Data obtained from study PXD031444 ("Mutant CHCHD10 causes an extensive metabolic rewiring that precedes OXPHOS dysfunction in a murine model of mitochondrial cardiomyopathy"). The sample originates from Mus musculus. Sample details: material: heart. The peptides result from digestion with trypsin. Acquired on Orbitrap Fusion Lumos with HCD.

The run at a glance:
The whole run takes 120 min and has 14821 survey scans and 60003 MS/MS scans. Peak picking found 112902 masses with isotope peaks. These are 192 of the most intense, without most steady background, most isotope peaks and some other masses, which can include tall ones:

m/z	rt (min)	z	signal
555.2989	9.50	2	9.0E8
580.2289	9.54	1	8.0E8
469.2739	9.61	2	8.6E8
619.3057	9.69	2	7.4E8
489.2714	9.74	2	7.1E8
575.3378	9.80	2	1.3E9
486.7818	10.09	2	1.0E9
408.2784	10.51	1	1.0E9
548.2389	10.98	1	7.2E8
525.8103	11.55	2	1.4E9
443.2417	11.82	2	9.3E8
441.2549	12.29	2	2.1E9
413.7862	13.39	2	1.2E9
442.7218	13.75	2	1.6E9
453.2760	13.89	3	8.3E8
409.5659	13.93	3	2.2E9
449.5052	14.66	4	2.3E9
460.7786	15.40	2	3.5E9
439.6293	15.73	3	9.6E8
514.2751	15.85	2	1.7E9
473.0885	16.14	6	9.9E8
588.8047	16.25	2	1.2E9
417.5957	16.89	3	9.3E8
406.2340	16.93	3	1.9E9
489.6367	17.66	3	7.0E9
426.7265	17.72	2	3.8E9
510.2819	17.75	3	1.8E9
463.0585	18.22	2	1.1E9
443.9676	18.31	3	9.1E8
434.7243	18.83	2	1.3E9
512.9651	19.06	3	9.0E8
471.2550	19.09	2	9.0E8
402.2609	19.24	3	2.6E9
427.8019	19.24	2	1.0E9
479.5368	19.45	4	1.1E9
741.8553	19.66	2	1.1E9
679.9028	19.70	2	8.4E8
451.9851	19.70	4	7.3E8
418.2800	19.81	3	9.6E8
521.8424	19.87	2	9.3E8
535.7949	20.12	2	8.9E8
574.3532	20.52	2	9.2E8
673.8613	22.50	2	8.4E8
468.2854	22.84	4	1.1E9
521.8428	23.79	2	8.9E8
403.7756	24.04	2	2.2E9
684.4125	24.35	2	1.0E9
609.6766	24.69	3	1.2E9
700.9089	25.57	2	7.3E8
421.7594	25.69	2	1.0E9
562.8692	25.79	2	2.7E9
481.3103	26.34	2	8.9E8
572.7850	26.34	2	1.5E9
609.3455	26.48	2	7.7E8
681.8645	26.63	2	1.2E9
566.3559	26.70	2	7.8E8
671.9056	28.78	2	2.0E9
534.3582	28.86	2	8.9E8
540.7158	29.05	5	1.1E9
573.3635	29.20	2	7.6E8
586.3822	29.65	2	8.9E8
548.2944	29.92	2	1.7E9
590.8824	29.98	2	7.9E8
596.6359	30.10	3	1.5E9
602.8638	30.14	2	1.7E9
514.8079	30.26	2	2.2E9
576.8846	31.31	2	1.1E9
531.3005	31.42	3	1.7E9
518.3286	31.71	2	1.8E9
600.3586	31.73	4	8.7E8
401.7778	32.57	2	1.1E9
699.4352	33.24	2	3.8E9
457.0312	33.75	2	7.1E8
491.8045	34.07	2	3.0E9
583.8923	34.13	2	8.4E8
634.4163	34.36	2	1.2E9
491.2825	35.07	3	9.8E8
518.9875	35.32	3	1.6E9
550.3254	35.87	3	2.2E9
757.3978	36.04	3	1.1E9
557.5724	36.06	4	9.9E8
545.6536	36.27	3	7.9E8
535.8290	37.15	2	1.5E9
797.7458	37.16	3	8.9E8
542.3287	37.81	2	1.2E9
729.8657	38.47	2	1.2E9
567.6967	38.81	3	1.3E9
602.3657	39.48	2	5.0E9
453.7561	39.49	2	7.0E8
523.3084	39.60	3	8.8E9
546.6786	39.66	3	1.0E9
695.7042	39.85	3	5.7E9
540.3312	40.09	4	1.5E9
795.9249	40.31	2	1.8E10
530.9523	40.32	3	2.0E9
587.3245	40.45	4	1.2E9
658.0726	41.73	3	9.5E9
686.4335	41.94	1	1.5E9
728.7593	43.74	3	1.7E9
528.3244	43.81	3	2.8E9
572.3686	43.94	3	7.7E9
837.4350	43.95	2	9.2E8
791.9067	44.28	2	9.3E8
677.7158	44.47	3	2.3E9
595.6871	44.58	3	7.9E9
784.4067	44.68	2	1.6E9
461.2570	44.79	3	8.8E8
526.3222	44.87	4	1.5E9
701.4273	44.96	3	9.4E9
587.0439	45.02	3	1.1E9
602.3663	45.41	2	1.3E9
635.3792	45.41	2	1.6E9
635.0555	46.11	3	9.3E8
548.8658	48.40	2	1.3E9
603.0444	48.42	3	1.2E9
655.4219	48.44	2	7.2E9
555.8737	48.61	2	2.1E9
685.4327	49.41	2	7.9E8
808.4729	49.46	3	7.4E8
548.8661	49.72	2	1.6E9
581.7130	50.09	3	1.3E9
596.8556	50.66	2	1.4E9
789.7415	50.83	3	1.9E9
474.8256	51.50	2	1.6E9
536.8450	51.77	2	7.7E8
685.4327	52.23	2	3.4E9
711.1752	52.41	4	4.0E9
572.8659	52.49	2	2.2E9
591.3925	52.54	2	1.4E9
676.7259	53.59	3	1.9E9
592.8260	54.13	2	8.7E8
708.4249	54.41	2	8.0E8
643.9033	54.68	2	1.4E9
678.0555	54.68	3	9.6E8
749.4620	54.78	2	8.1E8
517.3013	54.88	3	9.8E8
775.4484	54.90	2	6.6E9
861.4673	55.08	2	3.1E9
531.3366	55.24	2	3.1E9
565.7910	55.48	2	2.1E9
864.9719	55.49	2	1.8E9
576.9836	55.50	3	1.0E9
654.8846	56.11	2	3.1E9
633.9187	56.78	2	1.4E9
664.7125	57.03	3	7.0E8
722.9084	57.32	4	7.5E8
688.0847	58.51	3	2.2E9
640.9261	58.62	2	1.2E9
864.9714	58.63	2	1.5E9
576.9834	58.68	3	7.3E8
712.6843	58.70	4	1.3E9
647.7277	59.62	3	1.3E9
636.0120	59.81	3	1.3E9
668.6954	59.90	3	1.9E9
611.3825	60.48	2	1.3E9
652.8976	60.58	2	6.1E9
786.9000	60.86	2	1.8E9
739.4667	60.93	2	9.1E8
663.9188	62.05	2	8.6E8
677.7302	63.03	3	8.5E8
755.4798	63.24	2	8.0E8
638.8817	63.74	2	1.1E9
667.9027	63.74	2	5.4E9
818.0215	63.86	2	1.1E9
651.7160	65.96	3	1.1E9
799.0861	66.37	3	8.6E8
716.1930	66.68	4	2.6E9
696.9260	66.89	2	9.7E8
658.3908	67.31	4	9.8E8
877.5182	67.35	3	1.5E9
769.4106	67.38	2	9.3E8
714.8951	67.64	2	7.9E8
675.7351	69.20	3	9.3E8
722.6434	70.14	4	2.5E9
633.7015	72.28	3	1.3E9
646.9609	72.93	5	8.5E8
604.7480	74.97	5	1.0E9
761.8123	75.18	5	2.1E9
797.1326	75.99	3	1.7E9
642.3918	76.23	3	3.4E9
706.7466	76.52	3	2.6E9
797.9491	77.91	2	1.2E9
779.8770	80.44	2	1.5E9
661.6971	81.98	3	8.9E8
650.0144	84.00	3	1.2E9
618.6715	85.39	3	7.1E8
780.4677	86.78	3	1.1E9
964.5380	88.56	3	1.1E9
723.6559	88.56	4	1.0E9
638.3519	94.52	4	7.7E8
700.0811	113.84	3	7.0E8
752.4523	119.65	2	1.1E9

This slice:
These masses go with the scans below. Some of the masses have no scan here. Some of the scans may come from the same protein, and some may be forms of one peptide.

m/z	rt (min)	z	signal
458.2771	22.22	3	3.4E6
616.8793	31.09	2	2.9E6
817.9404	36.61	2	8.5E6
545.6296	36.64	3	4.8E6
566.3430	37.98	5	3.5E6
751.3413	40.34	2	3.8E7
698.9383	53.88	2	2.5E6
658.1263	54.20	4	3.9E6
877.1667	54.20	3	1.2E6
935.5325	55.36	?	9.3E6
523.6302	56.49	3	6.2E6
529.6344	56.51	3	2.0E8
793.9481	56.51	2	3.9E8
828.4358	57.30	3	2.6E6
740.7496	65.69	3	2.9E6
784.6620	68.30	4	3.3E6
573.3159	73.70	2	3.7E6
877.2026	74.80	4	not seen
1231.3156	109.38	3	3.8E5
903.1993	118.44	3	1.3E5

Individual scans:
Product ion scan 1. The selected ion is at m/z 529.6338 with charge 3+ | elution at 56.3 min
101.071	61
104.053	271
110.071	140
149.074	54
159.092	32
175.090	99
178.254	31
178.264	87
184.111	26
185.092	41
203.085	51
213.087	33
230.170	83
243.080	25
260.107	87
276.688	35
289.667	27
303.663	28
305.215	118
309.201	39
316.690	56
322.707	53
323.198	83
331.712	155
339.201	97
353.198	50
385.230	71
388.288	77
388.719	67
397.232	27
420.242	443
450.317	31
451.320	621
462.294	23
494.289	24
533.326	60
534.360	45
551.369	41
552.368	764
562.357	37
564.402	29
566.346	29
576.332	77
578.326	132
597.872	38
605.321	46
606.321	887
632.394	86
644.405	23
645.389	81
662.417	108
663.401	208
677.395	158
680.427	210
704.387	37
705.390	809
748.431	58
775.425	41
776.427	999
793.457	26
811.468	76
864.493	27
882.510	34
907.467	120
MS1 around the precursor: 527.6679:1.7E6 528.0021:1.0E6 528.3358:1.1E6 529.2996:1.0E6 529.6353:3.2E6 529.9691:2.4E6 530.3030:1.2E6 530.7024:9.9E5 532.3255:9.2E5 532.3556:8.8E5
Assigned peaks: 101.071 (Imm-Q) | 104.053 (Imm-M) | 159.092 (Imm-W) | 175.090 (AM-CO internal) | 203.085 (AM internal) | 260.107 (MQ internal) | 276.688 (y2++) | 305.215 (cleaved tag) | 331.712 (y3-H2O++) | 397.232 (y4-H2O++) | 420.242 (b1+) | 451.320 (y1+) | 534.360 (y2-H2O+) | 552.368 (y2+) | 578.326 (a2+) | 606.321 (b2+) | 662.417 (y3-H2O+) | 663.401 (y3-NH3+) | 677.395 (a3+) | 680.427 (y3+) | 705.390 (b3+) | 748.431 (a4+) | 776.427 (b4+) | 793.457 (y4-H2O+) | 811.468 (y4+) | 864.493 (y5-H2O+) | 882.510 (y5+) | 907.467 (b5+)
Putative IDs:
1. [TMTpro]-DWVAMQTK[TMTpro] 99%
Source protein: Cytochrome c oxidase subunit 4 isoform 1, mitochondrial (Cox4i1, P19783)

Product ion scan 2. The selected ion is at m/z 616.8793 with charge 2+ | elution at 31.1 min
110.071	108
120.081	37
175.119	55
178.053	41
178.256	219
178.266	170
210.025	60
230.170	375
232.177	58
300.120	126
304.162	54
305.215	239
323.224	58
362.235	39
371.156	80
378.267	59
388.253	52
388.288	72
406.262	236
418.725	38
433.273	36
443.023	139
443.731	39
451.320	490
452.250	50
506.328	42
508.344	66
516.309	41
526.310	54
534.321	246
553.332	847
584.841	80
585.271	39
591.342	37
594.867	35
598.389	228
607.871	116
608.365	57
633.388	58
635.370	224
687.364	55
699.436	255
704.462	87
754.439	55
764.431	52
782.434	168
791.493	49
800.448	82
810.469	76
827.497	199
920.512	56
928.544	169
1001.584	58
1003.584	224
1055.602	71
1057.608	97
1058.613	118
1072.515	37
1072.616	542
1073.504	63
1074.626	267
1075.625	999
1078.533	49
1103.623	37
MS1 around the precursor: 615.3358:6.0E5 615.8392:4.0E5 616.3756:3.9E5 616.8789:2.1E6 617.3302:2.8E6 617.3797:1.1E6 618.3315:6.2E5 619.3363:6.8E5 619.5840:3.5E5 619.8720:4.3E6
Assigned peaks: no assignments
Putative IDs: no peptide assigned

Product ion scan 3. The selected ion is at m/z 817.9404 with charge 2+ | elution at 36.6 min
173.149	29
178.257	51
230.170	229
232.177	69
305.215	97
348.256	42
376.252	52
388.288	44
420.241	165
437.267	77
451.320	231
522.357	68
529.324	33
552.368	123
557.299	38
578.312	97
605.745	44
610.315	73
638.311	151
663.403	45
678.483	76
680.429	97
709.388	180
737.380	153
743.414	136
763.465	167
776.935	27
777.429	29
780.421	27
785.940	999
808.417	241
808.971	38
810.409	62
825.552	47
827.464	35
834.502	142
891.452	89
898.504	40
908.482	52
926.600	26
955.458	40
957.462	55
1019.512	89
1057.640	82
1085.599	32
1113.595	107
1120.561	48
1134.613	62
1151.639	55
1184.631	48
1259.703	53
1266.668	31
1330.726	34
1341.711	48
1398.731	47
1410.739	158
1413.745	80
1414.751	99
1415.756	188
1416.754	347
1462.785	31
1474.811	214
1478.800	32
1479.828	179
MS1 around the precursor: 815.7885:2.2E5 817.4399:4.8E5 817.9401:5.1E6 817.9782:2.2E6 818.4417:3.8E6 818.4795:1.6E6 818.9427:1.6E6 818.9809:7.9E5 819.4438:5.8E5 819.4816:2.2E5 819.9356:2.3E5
Against scan 1, this peptide measures about 47.99 Da heavier. Recurring here: scan 1's b1+, y1+, y2+ and y3+. Moved by the same mass: that scan's b5+ to 955.458.
Assigned peaks: 305.215 (cleaved tag) | 420.241 (b1+) | 451.320 (y1+) | 552.368 (y2+) | 610.315 (a2+) | 638.311 (b2+) | 663.403 (y3-NH3+) | 680.429 (y3+) | 709.388 (a3+) | 737.380 (b3+) | 763.465 (y4-CH4SO+) | 780.421 (a4+) | 785.940 (parent-CH4SO++) | 808.417 (b4+) | 827.464 (y4+) | 834.502 (y5-CH4SO+) | 891.452 (b5-CH4SO+) | 898.504 (y5+) | 955.458 (b5+) | 1019.512 (b6-CH4SO+) | 1120.561 (b7-CH4SO+) | 1151.639 (y7-CH4SO+)
Putative IDs:
1. [TMTpro]-DW[Dioxidation]VAM[Oxidation]QTK[TMTpro] 90%
Source protein: Cytochrome c oxidase subunit 4 isoform 1, mitochondrial (Cox4i1, P19783)

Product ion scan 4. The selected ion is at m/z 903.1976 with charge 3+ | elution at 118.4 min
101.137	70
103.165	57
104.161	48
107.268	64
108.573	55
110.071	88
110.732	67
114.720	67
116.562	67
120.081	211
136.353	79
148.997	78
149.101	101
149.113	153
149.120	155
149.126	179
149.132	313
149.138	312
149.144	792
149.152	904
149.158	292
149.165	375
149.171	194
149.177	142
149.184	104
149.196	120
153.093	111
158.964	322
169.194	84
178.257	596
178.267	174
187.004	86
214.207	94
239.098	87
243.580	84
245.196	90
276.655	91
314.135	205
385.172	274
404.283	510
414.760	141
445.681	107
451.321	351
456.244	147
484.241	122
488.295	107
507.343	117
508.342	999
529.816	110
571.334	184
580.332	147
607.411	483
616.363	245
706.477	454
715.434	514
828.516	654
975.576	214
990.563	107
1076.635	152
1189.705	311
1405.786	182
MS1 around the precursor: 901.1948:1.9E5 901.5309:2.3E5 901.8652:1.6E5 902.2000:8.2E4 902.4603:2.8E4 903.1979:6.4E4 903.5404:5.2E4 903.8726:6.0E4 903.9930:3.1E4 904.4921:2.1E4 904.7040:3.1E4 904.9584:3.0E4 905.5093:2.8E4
Assigned peaks: 120.081 (Imm-F) | 314.135 (PTD internal) | 385.172 (PTDA internal) | 404.283 (b1+) | 451.321 (y1+) | 484.241 (PTDAV internal) | 508.342 (y2+) | 607.411 (y3+) | 616.363 (b3+) | 706.477 (y4+) | 715.434 (b4+) | 828.516 (b5+) | 975.576 (b6+) | 1076.635 (b7+) | 1189.705 (y9+) | 1405.786 (b10+)
Putative IDs:
1. [TMTpro]-VPDVLFTTIDLPTDAVVVGK[TMTpro] 99%
Source protein: C2 domain-containing protein 5 (C2cd5, Q7TPS5)

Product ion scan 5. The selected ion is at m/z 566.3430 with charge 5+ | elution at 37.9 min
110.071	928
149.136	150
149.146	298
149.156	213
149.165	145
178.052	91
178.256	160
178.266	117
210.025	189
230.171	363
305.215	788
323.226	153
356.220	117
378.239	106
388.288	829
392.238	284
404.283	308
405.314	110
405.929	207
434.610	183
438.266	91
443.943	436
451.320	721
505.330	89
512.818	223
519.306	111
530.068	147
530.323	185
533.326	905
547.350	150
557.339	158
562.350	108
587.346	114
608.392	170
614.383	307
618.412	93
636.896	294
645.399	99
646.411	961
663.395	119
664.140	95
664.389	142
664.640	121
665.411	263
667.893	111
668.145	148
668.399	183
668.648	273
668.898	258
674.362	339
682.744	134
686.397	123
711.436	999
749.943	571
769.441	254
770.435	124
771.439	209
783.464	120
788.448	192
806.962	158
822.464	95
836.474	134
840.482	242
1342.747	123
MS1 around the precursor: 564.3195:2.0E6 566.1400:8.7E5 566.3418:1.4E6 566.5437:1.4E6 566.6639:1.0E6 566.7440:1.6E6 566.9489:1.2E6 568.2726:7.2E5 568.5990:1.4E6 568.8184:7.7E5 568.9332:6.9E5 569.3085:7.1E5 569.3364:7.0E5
Assigned peaks: 110.071 (Imm-H) | 305.215 (cleaved tag) | 356.220 (y3++) | 392.238 (b4++) | 404.283 (b1+) | 405.929 (b5+++) | 443.943 (b6+++) | 451.320 (y1+) | 505.330 (a2+) | 519.306 (b8+++) | 533.326 (b2+) | 547.350 (K[TMTpro]N internal) | 562.350 (EK[TMTpro] internal) | 608.392 (b5++) | 614.383 (y2+) | 618.412 (a3+) | 636.896 (y5++) | 646.411 (b3+) | 665.411 (b6++) | 711.436 (y3+) | 749.943 (y7++) | 783.464 (b4+) | 788.448 (PEK[TMTpro]E internal) | 806.962 (y8++) | 822.464 (y4-H2O+) | 840.482 (y4+)
Putative IDs:
1. [TMTpro]-VELHK[TMTpro]NPEK[TMTpro]EPYK[TMTpro] 99%
Source protein: KIF-binding protein (Kifbp, Q6ZPU9)

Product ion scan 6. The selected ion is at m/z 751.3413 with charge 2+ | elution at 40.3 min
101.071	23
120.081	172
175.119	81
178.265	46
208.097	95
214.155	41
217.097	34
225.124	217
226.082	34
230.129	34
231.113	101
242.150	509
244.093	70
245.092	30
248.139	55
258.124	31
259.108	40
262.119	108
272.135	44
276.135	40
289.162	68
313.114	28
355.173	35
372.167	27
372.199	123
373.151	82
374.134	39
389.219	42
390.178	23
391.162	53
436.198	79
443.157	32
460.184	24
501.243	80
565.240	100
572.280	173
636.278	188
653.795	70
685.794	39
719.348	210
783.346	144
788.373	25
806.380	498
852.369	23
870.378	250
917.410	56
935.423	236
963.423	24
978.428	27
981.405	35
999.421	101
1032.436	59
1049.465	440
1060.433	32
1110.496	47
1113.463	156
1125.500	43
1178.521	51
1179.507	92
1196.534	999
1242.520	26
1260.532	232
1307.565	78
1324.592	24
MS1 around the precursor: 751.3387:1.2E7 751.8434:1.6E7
Assigned peaks: 101.071 (Imm-Q) | 120.081 (Imm-F) | 175.119 (y1+) | 214.155 (a2+) | 225.124 (b2-NH3+) | 226.082 (NE-H2O internal) | 242.150 (b2+) | 244.093 (NE internal) | 248.139 (QF-CO internal) | 262.119 (FN internal) | 272.135 (y2-NH3+) | 276.135 (QF internal) | 289.162 (y2+) | 372.199 (y3-CH4SO+) | 373.151 (FNE-H2O internal) | 389.219 (b3+) | 390.178 (QFN internal) | 391.162 (FNE internal) | 436.198 (y3+) | 501.243 (y4-CH4SO+) | 565.240 (y4+) | 572.280 (y5-CH4SO+) | 636.278 (y5+) | 685.794 (y11-H2O++) | 719.348 (y6-CH4SO+) | 783.346 (y6+) | 806.380 (y7-CH4SO+) | 852.369 (y7-H2O+) | 870.378 (y7+) | 935.423 (y8-CH4SO+) | 981.405 (y8-H2O+) | 999.421 (y8+) | 1049.465 (b9-NH3+) | 1113.463 (y9+) | 1196.534 (y10-CH4SO+) | 1242.520 (y10-H2O+) | 1260.532 (y10+) | 1324.592 (y11-CH4SO+)
Putative IDs:
1. IQFNESFAEM[Oxidation]NR 99%
Source protein: Cytochrome c oxidase subunit 4 isoform 1, mitochondrial (Cox4i1, P19783)

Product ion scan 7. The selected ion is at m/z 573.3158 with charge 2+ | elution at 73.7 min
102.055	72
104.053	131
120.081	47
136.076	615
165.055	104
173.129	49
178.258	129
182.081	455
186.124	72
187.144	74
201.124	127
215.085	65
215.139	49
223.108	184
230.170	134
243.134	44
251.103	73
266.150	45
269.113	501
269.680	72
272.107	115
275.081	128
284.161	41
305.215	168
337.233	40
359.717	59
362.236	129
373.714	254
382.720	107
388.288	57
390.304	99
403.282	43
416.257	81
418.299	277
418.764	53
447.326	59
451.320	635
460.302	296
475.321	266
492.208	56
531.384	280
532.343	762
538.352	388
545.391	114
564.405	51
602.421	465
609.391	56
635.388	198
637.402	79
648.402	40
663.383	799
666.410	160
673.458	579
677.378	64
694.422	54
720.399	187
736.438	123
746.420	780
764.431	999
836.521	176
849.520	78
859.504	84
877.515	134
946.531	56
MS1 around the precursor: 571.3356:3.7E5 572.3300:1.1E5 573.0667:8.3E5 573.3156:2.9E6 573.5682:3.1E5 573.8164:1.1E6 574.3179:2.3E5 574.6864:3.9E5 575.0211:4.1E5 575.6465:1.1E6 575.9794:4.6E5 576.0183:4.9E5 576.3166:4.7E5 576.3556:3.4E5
Assigned peaks: 104.053 (Imm-M) | 136.076 (Imm-Y) | 173.129 (LS-CO internal) | 182.081 (y1+) | 187.144 (TL-CO internal) | 201.124 (LS internal) | 215.139 (TL internal) | 251.103 (y2-H2O+) | 269.113 (y2+) | 305.215 (cleaved tag) | 362.236 (b1+) | 447.326 (a2+) | 475.321 (b2+) | 532.343 (b3+) | 635.388 (a4+) | 663.383 (b4+) | 736.438 (a5+) | 746.420 (b5-H2O+) | 764.431 (b5+) | 849.520 (a6+) | 859.504 (b6-H2O+) | 877.515 (b6+) | 946.531 (b7-H2O+)
Putative IDs:
1. [TMTpro]-GLGMTLSY 99%
Source protein: NADH dehydrogenase [ubiquinone] iron-sulfur protein 8, mitochondrial (Ndufs8, Q8K3J1)

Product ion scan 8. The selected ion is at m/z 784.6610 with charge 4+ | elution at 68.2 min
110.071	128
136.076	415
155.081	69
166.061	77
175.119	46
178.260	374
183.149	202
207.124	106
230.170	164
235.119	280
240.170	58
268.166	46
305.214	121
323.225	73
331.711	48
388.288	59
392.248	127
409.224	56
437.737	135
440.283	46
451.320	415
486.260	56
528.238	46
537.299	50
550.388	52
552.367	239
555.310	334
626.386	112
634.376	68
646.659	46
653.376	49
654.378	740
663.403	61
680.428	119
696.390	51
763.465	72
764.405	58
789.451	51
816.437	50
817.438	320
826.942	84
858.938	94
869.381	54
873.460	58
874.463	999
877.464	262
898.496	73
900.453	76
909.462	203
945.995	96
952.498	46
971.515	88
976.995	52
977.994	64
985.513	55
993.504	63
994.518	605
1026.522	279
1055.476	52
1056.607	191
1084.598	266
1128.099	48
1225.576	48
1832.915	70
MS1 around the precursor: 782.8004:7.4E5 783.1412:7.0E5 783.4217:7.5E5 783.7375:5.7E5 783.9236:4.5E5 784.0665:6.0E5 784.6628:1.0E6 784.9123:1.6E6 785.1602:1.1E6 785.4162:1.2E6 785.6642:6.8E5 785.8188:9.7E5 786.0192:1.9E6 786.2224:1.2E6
Compared with scan 3, the neutral mass is about 1500.75 Da heavier. The peaks in common include that scan's y1+, y2+, y3+ and y5+.
Assigned peaks: 110.071 (Imm-H) | 136.076 (Imm-Y) | 155.081 (GP internal) | 207.124 (PH-CO internal) | 235.119 (PH internal) | 268.166 (GPI internal) | 305.214 (cleaved tag) | 331.711 (y3-H2O++) | 392.248 (b1+) | 451.320 (y1+) | 537.299 (b2-H2O+) | 552.367 (y2+) | 555.310 (b2+) | 626.386 (a3+) | 654.378 (b3+) | 663.403 (y3-NH3+) | 680.428 (y3+) | 763.465 (y4-CH4SO+) | 789.451 (a4+) | 817.438 (b4+) | 826.942 (y11-CH4SO++) | 858.938 (y11++) | 874.463 (b5+) | 877.464 (y12-CH4SO++) | 898.496 (y5+) | 900.453 (y12-H2O++) | 909.462 (y12++) | 945.995 (y13-CH4SO++) | 971.515 (b6+) | 976.995 (b14++) | 977.994 (y13++) | 994.518 (y14-CH4SO++) | 1026.522 (y14++) | 1056.607 (a7+) | 1084.598 (b7+)
Putative IDs:
1. [TMTpro]-SYVYGPIPHTFDRDWVAM[Oxidation]QTK[TMTpro] 99%
Source protein: Cytochrome c oxidase subunit 4 isoform 1, mitochondrial (Cox4i1, P19783)

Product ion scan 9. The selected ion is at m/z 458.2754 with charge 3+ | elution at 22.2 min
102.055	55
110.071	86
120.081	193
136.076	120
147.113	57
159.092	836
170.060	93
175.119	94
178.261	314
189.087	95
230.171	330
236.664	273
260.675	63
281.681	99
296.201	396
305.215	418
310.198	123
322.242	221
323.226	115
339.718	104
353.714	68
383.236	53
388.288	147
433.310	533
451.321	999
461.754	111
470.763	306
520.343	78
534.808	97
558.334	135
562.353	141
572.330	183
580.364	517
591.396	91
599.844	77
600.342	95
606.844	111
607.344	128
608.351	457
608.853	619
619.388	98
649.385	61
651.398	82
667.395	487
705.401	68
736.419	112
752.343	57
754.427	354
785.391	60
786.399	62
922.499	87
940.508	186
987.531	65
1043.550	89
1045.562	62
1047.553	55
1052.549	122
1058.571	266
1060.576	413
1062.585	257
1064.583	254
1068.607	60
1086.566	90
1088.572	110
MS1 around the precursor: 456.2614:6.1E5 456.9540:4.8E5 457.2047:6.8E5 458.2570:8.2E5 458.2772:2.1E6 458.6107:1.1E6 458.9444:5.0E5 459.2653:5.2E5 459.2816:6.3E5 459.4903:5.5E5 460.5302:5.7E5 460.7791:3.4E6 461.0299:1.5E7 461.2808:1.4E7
Assigned peaks: 102.055 (Imm-E) | 281.681 (y2-H2O++) | 305.215 (cleaved tag) | 310.198 (b3++) | 353.714 (b4++) | 433.310 (y1-H2O+) | 451.321 (y1+) | 461.754 (b6++) | 562.353 (y2-H2O+) | 580.364 (y2+) | 591.396 (a3+) | 619.388 (b3+) | 649.385 (y3-H2O+) | 667.395 (y3+) | 736.419 (y4-H2O+) | 754.427 (y4+) | 922.499 (b6+)
Putative IDs:
1. [TMTpro]-ASRSSEK[TMTpro] 90%
Source protein: Sphingosine 1-phosphate receptor 1 (S1pr1, O08530)

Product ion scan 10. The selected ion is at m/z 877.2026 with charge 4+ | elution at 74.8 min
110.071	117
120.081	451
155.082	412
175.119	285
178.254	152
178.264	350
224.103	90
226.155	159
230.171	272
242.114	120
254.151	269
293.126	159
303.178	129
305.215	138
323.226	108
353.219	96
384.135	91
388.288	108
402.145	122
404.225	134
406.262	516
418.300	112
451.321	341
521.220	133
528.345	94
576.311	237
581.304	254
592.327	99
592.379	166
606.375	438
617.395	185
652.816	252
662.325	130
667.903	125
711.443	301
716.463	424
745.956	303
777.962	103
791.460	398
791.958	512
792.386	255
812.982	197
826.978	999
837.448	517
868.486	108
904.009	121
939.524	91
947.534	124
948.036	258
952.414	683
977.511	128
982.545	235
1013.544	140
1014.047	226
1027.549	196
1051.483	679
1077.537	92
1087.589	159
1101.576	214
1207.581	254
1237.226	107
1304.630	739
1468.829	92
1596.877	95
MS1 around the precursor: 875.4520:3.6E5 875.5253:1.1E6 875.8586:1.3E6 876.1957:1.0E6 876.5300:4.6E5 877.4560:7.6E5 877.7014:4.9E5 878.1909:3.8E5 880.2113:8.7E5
Assigned peaks: 120.081 (Imm-F) | 155.082 (PG internal) | 175.119 (y1+) | 224.103 (PGS-H2O internal) | 242.114 (PGS internal) | 254.151 (PGV internal) | 303.178 (y3+) | 305.215 (cleaved tag) | 353.219 (PGVV internal) | 402.145 (PGSC[Carbamidomethyl] internal) | 404.225 (y4+) | 406.262 (b1+) | 576.311 (y6+) | 606.375 (b9++) | 652.816 (y13++) | 711.443 (b11++) | 791.460 (b12++) | 791.958 (b12++ isotope) | 792.386 (y8+) | 826.978 (b13++) | 904.009 (b15++) | 947.534 (b16++) | 948.036 (b16++ isotope) | 952.414 (y9+) | 1027.549 (b17++) | 1051.483 (y10+) | 1207.581 (y12+) | 1304.630 (y13+)
Putative IDs:
1. [TMTpro]-TPGLSVRPVPLC[Carbamidomethyl]APGSC[Carbamidomethyl]FPGVVC[Carbamidomethyl]SETATGAR isolated at M+1 99%
Source protein: Cartilage oligomeric matrix protein (Comp, Q9R0G6)

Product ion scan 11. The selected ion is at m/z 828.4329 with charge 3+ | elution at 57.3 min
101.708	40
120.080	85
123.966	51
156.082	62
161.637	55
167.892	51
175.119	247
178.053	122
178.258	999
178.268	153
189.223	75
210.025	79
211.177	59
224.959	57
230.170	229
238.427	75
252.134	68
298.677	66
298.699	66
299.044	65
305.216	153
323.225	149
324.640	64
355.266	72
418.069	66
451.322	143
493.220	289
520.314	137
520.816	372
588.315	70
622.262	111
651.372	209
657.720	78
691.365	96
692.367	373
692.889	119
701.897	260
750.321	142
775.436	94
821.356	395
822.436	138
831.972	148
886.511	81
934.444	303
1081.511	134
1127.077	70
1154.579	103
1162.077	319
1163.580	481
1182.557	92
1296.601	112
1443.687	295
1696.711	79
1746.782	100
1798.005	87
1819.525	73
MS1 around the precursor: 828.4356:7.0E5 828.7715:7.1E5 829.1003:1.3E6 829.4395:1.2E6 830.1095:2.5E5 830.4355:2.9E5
Assigned peaks: 120.080 (Imm-F) | 175.119 (y1+) | 305.216 (cleaved tag) | 493.220 (y4+) | 520.816 (b4++) | 622.262 (y5+) | 651.372 (b6++) | 692.889 (b7-H2O++) | 701.897 (b7++) | 750.321 (y6+) | 775.436 (b8++) | 821.356 (y7+) | 822.436 (parent-H2O+++) | 831.972 (b9++) | 934.444 (y8+) | 1081.511 (y9+) | 1182.557 (y10+) | 1296.601 (y11+) | 1746.782 (y15+)
Putative IDs:
1. [TMTpro]-K[TMTpro]TSDFNTFLAQEGC[Carbamidomethyl]TR 99%
Source protein: Cysteine and histidine-rich domain-containing protein 1 (Chordc1, Q9D1P4)

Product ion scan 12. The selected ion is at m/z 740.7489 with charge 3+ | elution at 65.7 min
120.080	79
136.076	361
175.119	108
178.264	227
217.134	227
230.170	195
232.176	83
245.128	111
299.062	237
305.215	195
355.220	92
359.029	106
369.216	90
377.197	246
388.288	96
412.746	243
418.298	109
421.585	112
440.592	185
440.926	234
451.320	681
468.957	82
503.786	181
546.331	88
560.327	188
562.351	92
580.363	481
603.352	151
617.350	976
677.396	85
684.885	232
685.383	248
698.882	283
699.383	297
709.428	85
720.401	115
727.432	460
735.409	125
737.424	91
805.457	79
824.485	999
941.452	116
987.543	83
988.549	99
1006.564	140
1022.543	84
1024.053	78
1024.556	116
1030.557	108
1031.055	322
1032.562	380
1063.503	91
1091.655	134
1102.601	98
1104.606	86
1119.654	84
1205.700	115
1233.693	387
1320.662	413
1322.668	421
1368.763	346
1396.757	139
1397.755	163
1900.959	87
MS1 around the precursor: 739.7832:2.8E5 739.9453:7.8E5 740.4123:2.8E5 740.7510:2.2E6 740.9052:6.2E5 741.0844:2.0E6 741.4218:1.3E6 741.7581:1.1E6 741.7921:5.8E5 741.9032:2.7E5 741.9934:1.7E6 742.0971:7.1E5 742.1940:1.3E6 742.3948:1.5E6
Assigned peaks: 120.080 (Imm-F) | 136.076 (Imm-Y) | 217.134 (PF-CO internal) | 245.128 (PF internal) | 305.215 (cleaved tag) | 369.216 (b3++) | 412.746 (y4++) | 451.320 (y1+) | 503.786 (b6++) | 560.327 (b7++) | 562.351 (y2-H2O+) | 580.363 (y2+) | 617.350 (b8++) | 698.882 (b9++) | 699.383 (b9++ isotope) | 709.428 (a3+) | 720.401 (b3-NH3+) | 727.432 (y3+) | 737.424 (b3+) | 824.485 (y4+) | 987.543 (y5+) | 988.549 (b6-H2O+) | 1006.564 (b6+) | 1091.655 (a7+) | 1119.654 (b7+) | 1205.700 (a8+) | 1233.693 (b8+) | 1368.763 (a9+) | 1396.757 (b9+) | 1397.755 (b9+ isotope)
Putative IDs:
1. [TMTpro]-FREPATINYPFEK[TMTpro] 99%
Source protein: NADH dehydrogenase [ubiquinone] iron-sulfur protein 8, mitochondrial (Ndufs8, Q8K3J1)

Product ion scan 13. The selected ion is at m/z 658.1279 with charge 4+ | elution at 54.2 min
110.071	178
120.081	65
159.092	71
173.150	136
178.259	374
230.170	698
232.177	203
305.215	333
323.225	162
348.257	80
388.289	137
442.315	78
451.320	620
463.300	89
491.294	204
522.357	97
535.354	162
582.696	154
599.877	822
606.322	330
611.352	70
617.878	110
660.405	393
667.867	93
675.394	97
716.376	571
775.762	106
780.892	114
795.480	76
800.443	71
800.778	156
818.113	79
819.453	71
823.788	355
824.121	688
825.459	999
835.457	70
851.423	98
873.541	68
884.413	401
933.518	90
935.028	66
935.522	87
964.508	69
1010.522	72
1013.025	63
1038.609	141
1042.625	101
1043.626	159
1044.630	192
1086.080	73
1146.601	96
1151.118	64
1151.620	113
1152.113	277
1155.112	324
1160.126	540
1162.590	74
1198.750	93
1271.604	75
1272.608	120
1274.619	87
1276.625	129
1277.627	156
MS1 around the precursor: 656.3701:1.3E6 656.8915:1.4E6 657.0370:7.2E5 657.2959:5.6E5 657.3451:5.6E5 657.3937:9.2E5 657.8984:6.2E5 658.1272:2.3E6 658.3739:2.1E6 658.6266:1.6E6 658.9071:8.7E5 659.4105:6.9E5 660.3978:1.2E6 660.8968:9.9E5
Assigned peaks: 159.092 (Imm-W) | 305.215 (cleaved tag) | 442.315 (y2++) | 451.320 (y1+) | 463.300 (a1+) | 491.294 (b1+) | 535.354 (y3++) | 582.696 (y6+++) | 599.877 (y4++) | 606.322 (b2+) | 675.394 (y8+++) | 716.376 (b6++) | 780.892 (b7++) | 873.541 (y6++) | 884.413 (b4+) | 1198.750 (y4+)
Putative IDs:
1. [TMTpro]-WDYDK[TMTpro]N[Deamidated]EWK[TMTpro]K[TMTpro] 99%
Source protein: Cytochrome c oxidase subunit 4 isoform 1, mitochondrial (Cox4i1, P19783)

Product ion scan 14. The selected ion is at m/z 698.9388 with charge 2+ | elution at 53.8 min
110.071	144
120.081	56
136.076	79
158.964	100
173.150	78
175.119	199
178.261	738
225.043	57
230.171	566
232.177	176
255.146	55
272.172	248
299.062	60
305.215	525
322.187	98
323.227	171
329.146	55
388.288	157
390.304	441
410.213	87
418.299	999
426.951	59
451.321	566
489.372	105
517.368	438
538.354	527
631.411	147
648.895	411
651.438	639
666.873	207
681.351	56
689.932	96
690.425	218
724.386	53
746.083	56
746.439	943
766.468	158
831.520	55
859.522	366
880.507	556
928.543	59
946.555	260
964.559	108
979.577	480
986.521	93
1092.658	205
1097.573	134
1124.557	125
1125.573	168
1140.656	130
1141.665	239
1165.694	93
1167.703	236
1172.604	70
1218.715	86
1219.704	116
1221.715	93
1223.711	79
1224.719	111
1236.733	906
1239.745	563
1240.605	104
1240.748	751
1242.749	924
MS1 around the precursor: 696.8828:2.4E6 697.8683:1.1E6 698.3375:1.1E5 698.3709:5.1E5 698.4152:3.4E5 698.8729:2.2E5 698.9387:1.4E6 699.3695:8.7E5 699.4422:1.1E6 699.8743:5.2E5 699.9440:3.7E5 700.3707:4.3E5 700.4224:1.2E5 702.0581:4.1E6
Assigned peaks: 305.215 (cleaved tag) | 329.146 (VND internal) | 390.304 (a1+) | 418.299 (b1+) | 451.321 (y1+) | 489.372 (a2+) | 517.368 (b2+) | 538.354 (y2+) | 631.411 (b3+) | 651.438 (y3+) | 689.932 (parent-H2O++) | 690.425 (parent-NH3++) | 746.439 (b4+) | 766.468 (y4+) | 859.522 (b5+) | 880.507 (y5+) | 928.543 (b6-H2O+) | 946.555 (b6+) | 979.577 (y6+)
Putative IDs:
1. [TMTpro]-LVNDLSK[TMTpro] 99%
Source protein: Brefeldin A-inhibited guanine nucleotide-exchange protein 2 (Arfgef2, A2A5R2) (or a close relative)

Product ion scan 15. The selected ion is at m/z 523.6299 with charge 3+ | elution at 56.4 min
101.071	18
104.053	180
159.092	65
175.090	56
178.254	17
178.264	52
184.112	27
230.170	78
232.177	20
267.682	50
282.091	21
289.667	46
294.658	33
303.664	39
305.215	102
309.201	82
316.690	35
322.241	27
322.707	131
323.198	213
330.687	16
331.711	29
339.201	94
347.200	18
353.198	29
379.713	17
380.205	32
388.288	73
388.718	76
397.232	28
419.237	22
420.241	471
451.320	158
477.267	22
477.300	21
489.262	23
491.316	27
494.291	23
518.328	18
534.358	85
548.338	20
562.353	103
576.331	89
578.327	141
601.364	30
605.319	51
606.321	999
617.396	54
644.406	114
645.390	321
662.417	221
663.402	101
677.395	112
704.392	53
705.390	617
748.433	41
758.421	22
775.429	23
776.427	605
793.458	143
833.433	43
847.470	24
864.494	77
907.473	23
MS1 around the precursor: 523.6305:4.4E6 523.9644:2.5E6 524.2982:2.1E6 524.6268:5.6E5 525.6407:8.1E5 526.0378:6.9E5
Compared with scan 1, this peptide measures about 18.01 Da lighter. Shared peaks include scan 1's b1+, b2+, b3+, b4+, b5+ and y1+. Moved by the same mass, divided by the ion's charge: scan 1's y2+ to 534.358, y2++ to 267.682, y3+ to 662.417, y4+ to 793.458, y5+ to 864.494.
Assigned peaks: 101.071 (Imm-Q) | 104.053 (Imm-M) | 159.092 (Imm-W) | 267.682 (y2++) | 305.215 (cleaved tag) | 322.707 (y3-H2O++) | 323.198 (y3-NH3++) | 331.711 (y3++) | 388.718 (y4-NH3++) | 397.232 (y4++) | 420.241 (b1+) | 451.320 (y1+) | 534.358 (y2+) | 578.327 (a2+) | 606.321 (b2+) | 644.406 (y3-H2O+) | 645.390 (y3-NH3+) | 662.417 (y3+) | 677.395 (a3+) | 705.390 (b3+) | 748.433 (a4+) | 758.421 (b4-H2O+) | 776.427 (b4+) | 793.458 (y4+) | 847.470 (y5-NH3+) | 864.494 (y5+) | 907.473 (b5+)
Putative IDs:
1. [TMTpro]-DWVAMQT[Dehydrated]K[TMTpro] 90%
Source protein: Cytochrome c oxidase subunit 4 isoform 1, mitochondrial (Cox4i1, P19783)

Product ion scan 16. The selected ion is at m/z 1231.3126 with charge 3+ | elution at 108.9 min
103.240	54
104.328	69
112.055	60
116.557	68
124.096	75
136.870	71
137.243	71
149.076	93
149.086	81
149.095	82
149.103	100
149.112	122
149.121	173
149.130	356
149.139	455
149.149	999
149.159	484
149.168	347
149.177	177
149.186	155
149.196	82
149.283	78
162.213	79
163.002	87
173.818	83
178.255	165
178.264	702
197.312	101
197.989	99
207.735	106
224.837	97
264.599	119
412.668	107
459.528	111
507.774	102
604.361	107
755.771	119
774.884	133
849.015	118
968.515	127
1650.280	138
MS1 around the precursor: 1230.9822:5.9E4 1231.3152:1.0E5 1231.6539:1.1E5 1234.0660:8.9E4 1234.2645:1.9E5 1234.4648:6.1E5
Assigned peaks: no assignments
Putative IDs: no confident match

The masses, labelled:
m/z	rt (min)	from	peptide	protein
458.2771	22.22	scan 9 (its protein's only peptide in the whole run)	[TMTpro]-ASRSSEK[TMTpro]	S1pr1 (rests on one peptide)
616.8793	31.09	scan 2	unknown	-
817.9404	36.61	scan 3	[TMTpro]-DW[Dioxidation]VAM[Oxidation]QTK[TMTpro]	Cox4i1
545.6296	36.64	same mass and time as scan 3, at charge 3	[TMTpro]-DW[Dioxidation]VAM[Oxidation]QTK[TMTpro]	Cox4i1
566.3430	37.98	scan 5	[TMTpro]-VELHK[TMTpro]NPEK[TMTpro]EPYK[TMTpro]	Kifbp
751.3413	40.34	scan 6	IQFNESFAEM[Oxidation]NR	Cox4i1
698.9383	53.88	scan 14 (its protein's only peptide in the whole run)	[TMTpro]-LVNDLSK[TMTpro]	Arfgef2 (or a close relative) (rests on one peptide)
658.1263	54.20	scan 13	[TMTpro]-WDYDK[TMTpro]N[Deamidated]EWK[TMTpro]K[TMTpro]	Cox4i1
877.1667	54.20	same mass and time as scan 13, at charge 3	[TMTpro]-WDYDK[TMTpro]N[Deamidated]EWK[TMTpro]K[TMTpro]	Cox4i1
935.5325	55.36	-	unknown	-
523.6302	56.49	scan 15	[TMTpro]-DWVAMQT[Dehydrated]K[TMTpro]	Cox4i1
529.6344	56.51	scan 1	[TMTpro]-DWVAMQTK[TMTpro]	Cox4i1
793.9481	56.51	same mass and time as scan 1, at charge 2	[TMTpro]-DWVAMQTK[TMTpro]	Cox4i1
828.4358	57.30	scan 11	[TMTpro]-K[TMTpro]TSDFNTFLAQEGC[Carbamidomethyl]TR	Chordc1
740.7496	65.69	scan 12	[TMTpro]-FREPATINYPFEK[TMTpro]	Ndufs8
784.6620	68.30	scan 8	[TMTpro]-SYVYGPIPHTFDRDWVAM[Oxidation]QTK[TMTpro]	Cox4i1
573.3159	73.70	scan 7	[TMTpro]-GLGMTLSY	Ndufs8
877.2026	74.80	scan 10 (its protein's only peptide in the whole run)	[TMTpro]-TPGLSVRPVPLC[Carbamidomethyl]APGSC[Carbamidomethyl]FPGVVC[Carbamidomethyl]SETATGAR isolated at M+1	Comp (rests on one peptide)
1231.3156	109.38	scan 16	unknown	-
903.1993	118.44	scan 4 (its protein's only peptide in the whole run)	[TMTpro]-VPDVLFTTIDLPTDAVVVGK[TMTpro]	C2cd5 (rests on one peptide)

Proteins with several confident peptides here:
- Scans 1, 3, 6, 8, 13 and 15: 4 peptides of Cytochrome c oxidase subunit 4 isoform 1, mitochondrial (Cox4i1, P19783). These scans cover residues 84-95, 123-143 and 160-169 of its 169 residues.
- Scans 7 and 12: 2 peptides of NADH dehydrogenase [ubiquinone] iron-sulfur protein 8, mitochondrial (Ndufs8, Q8K3J1). These scans cover residues 69-76 and 78-90 of its 212 residues.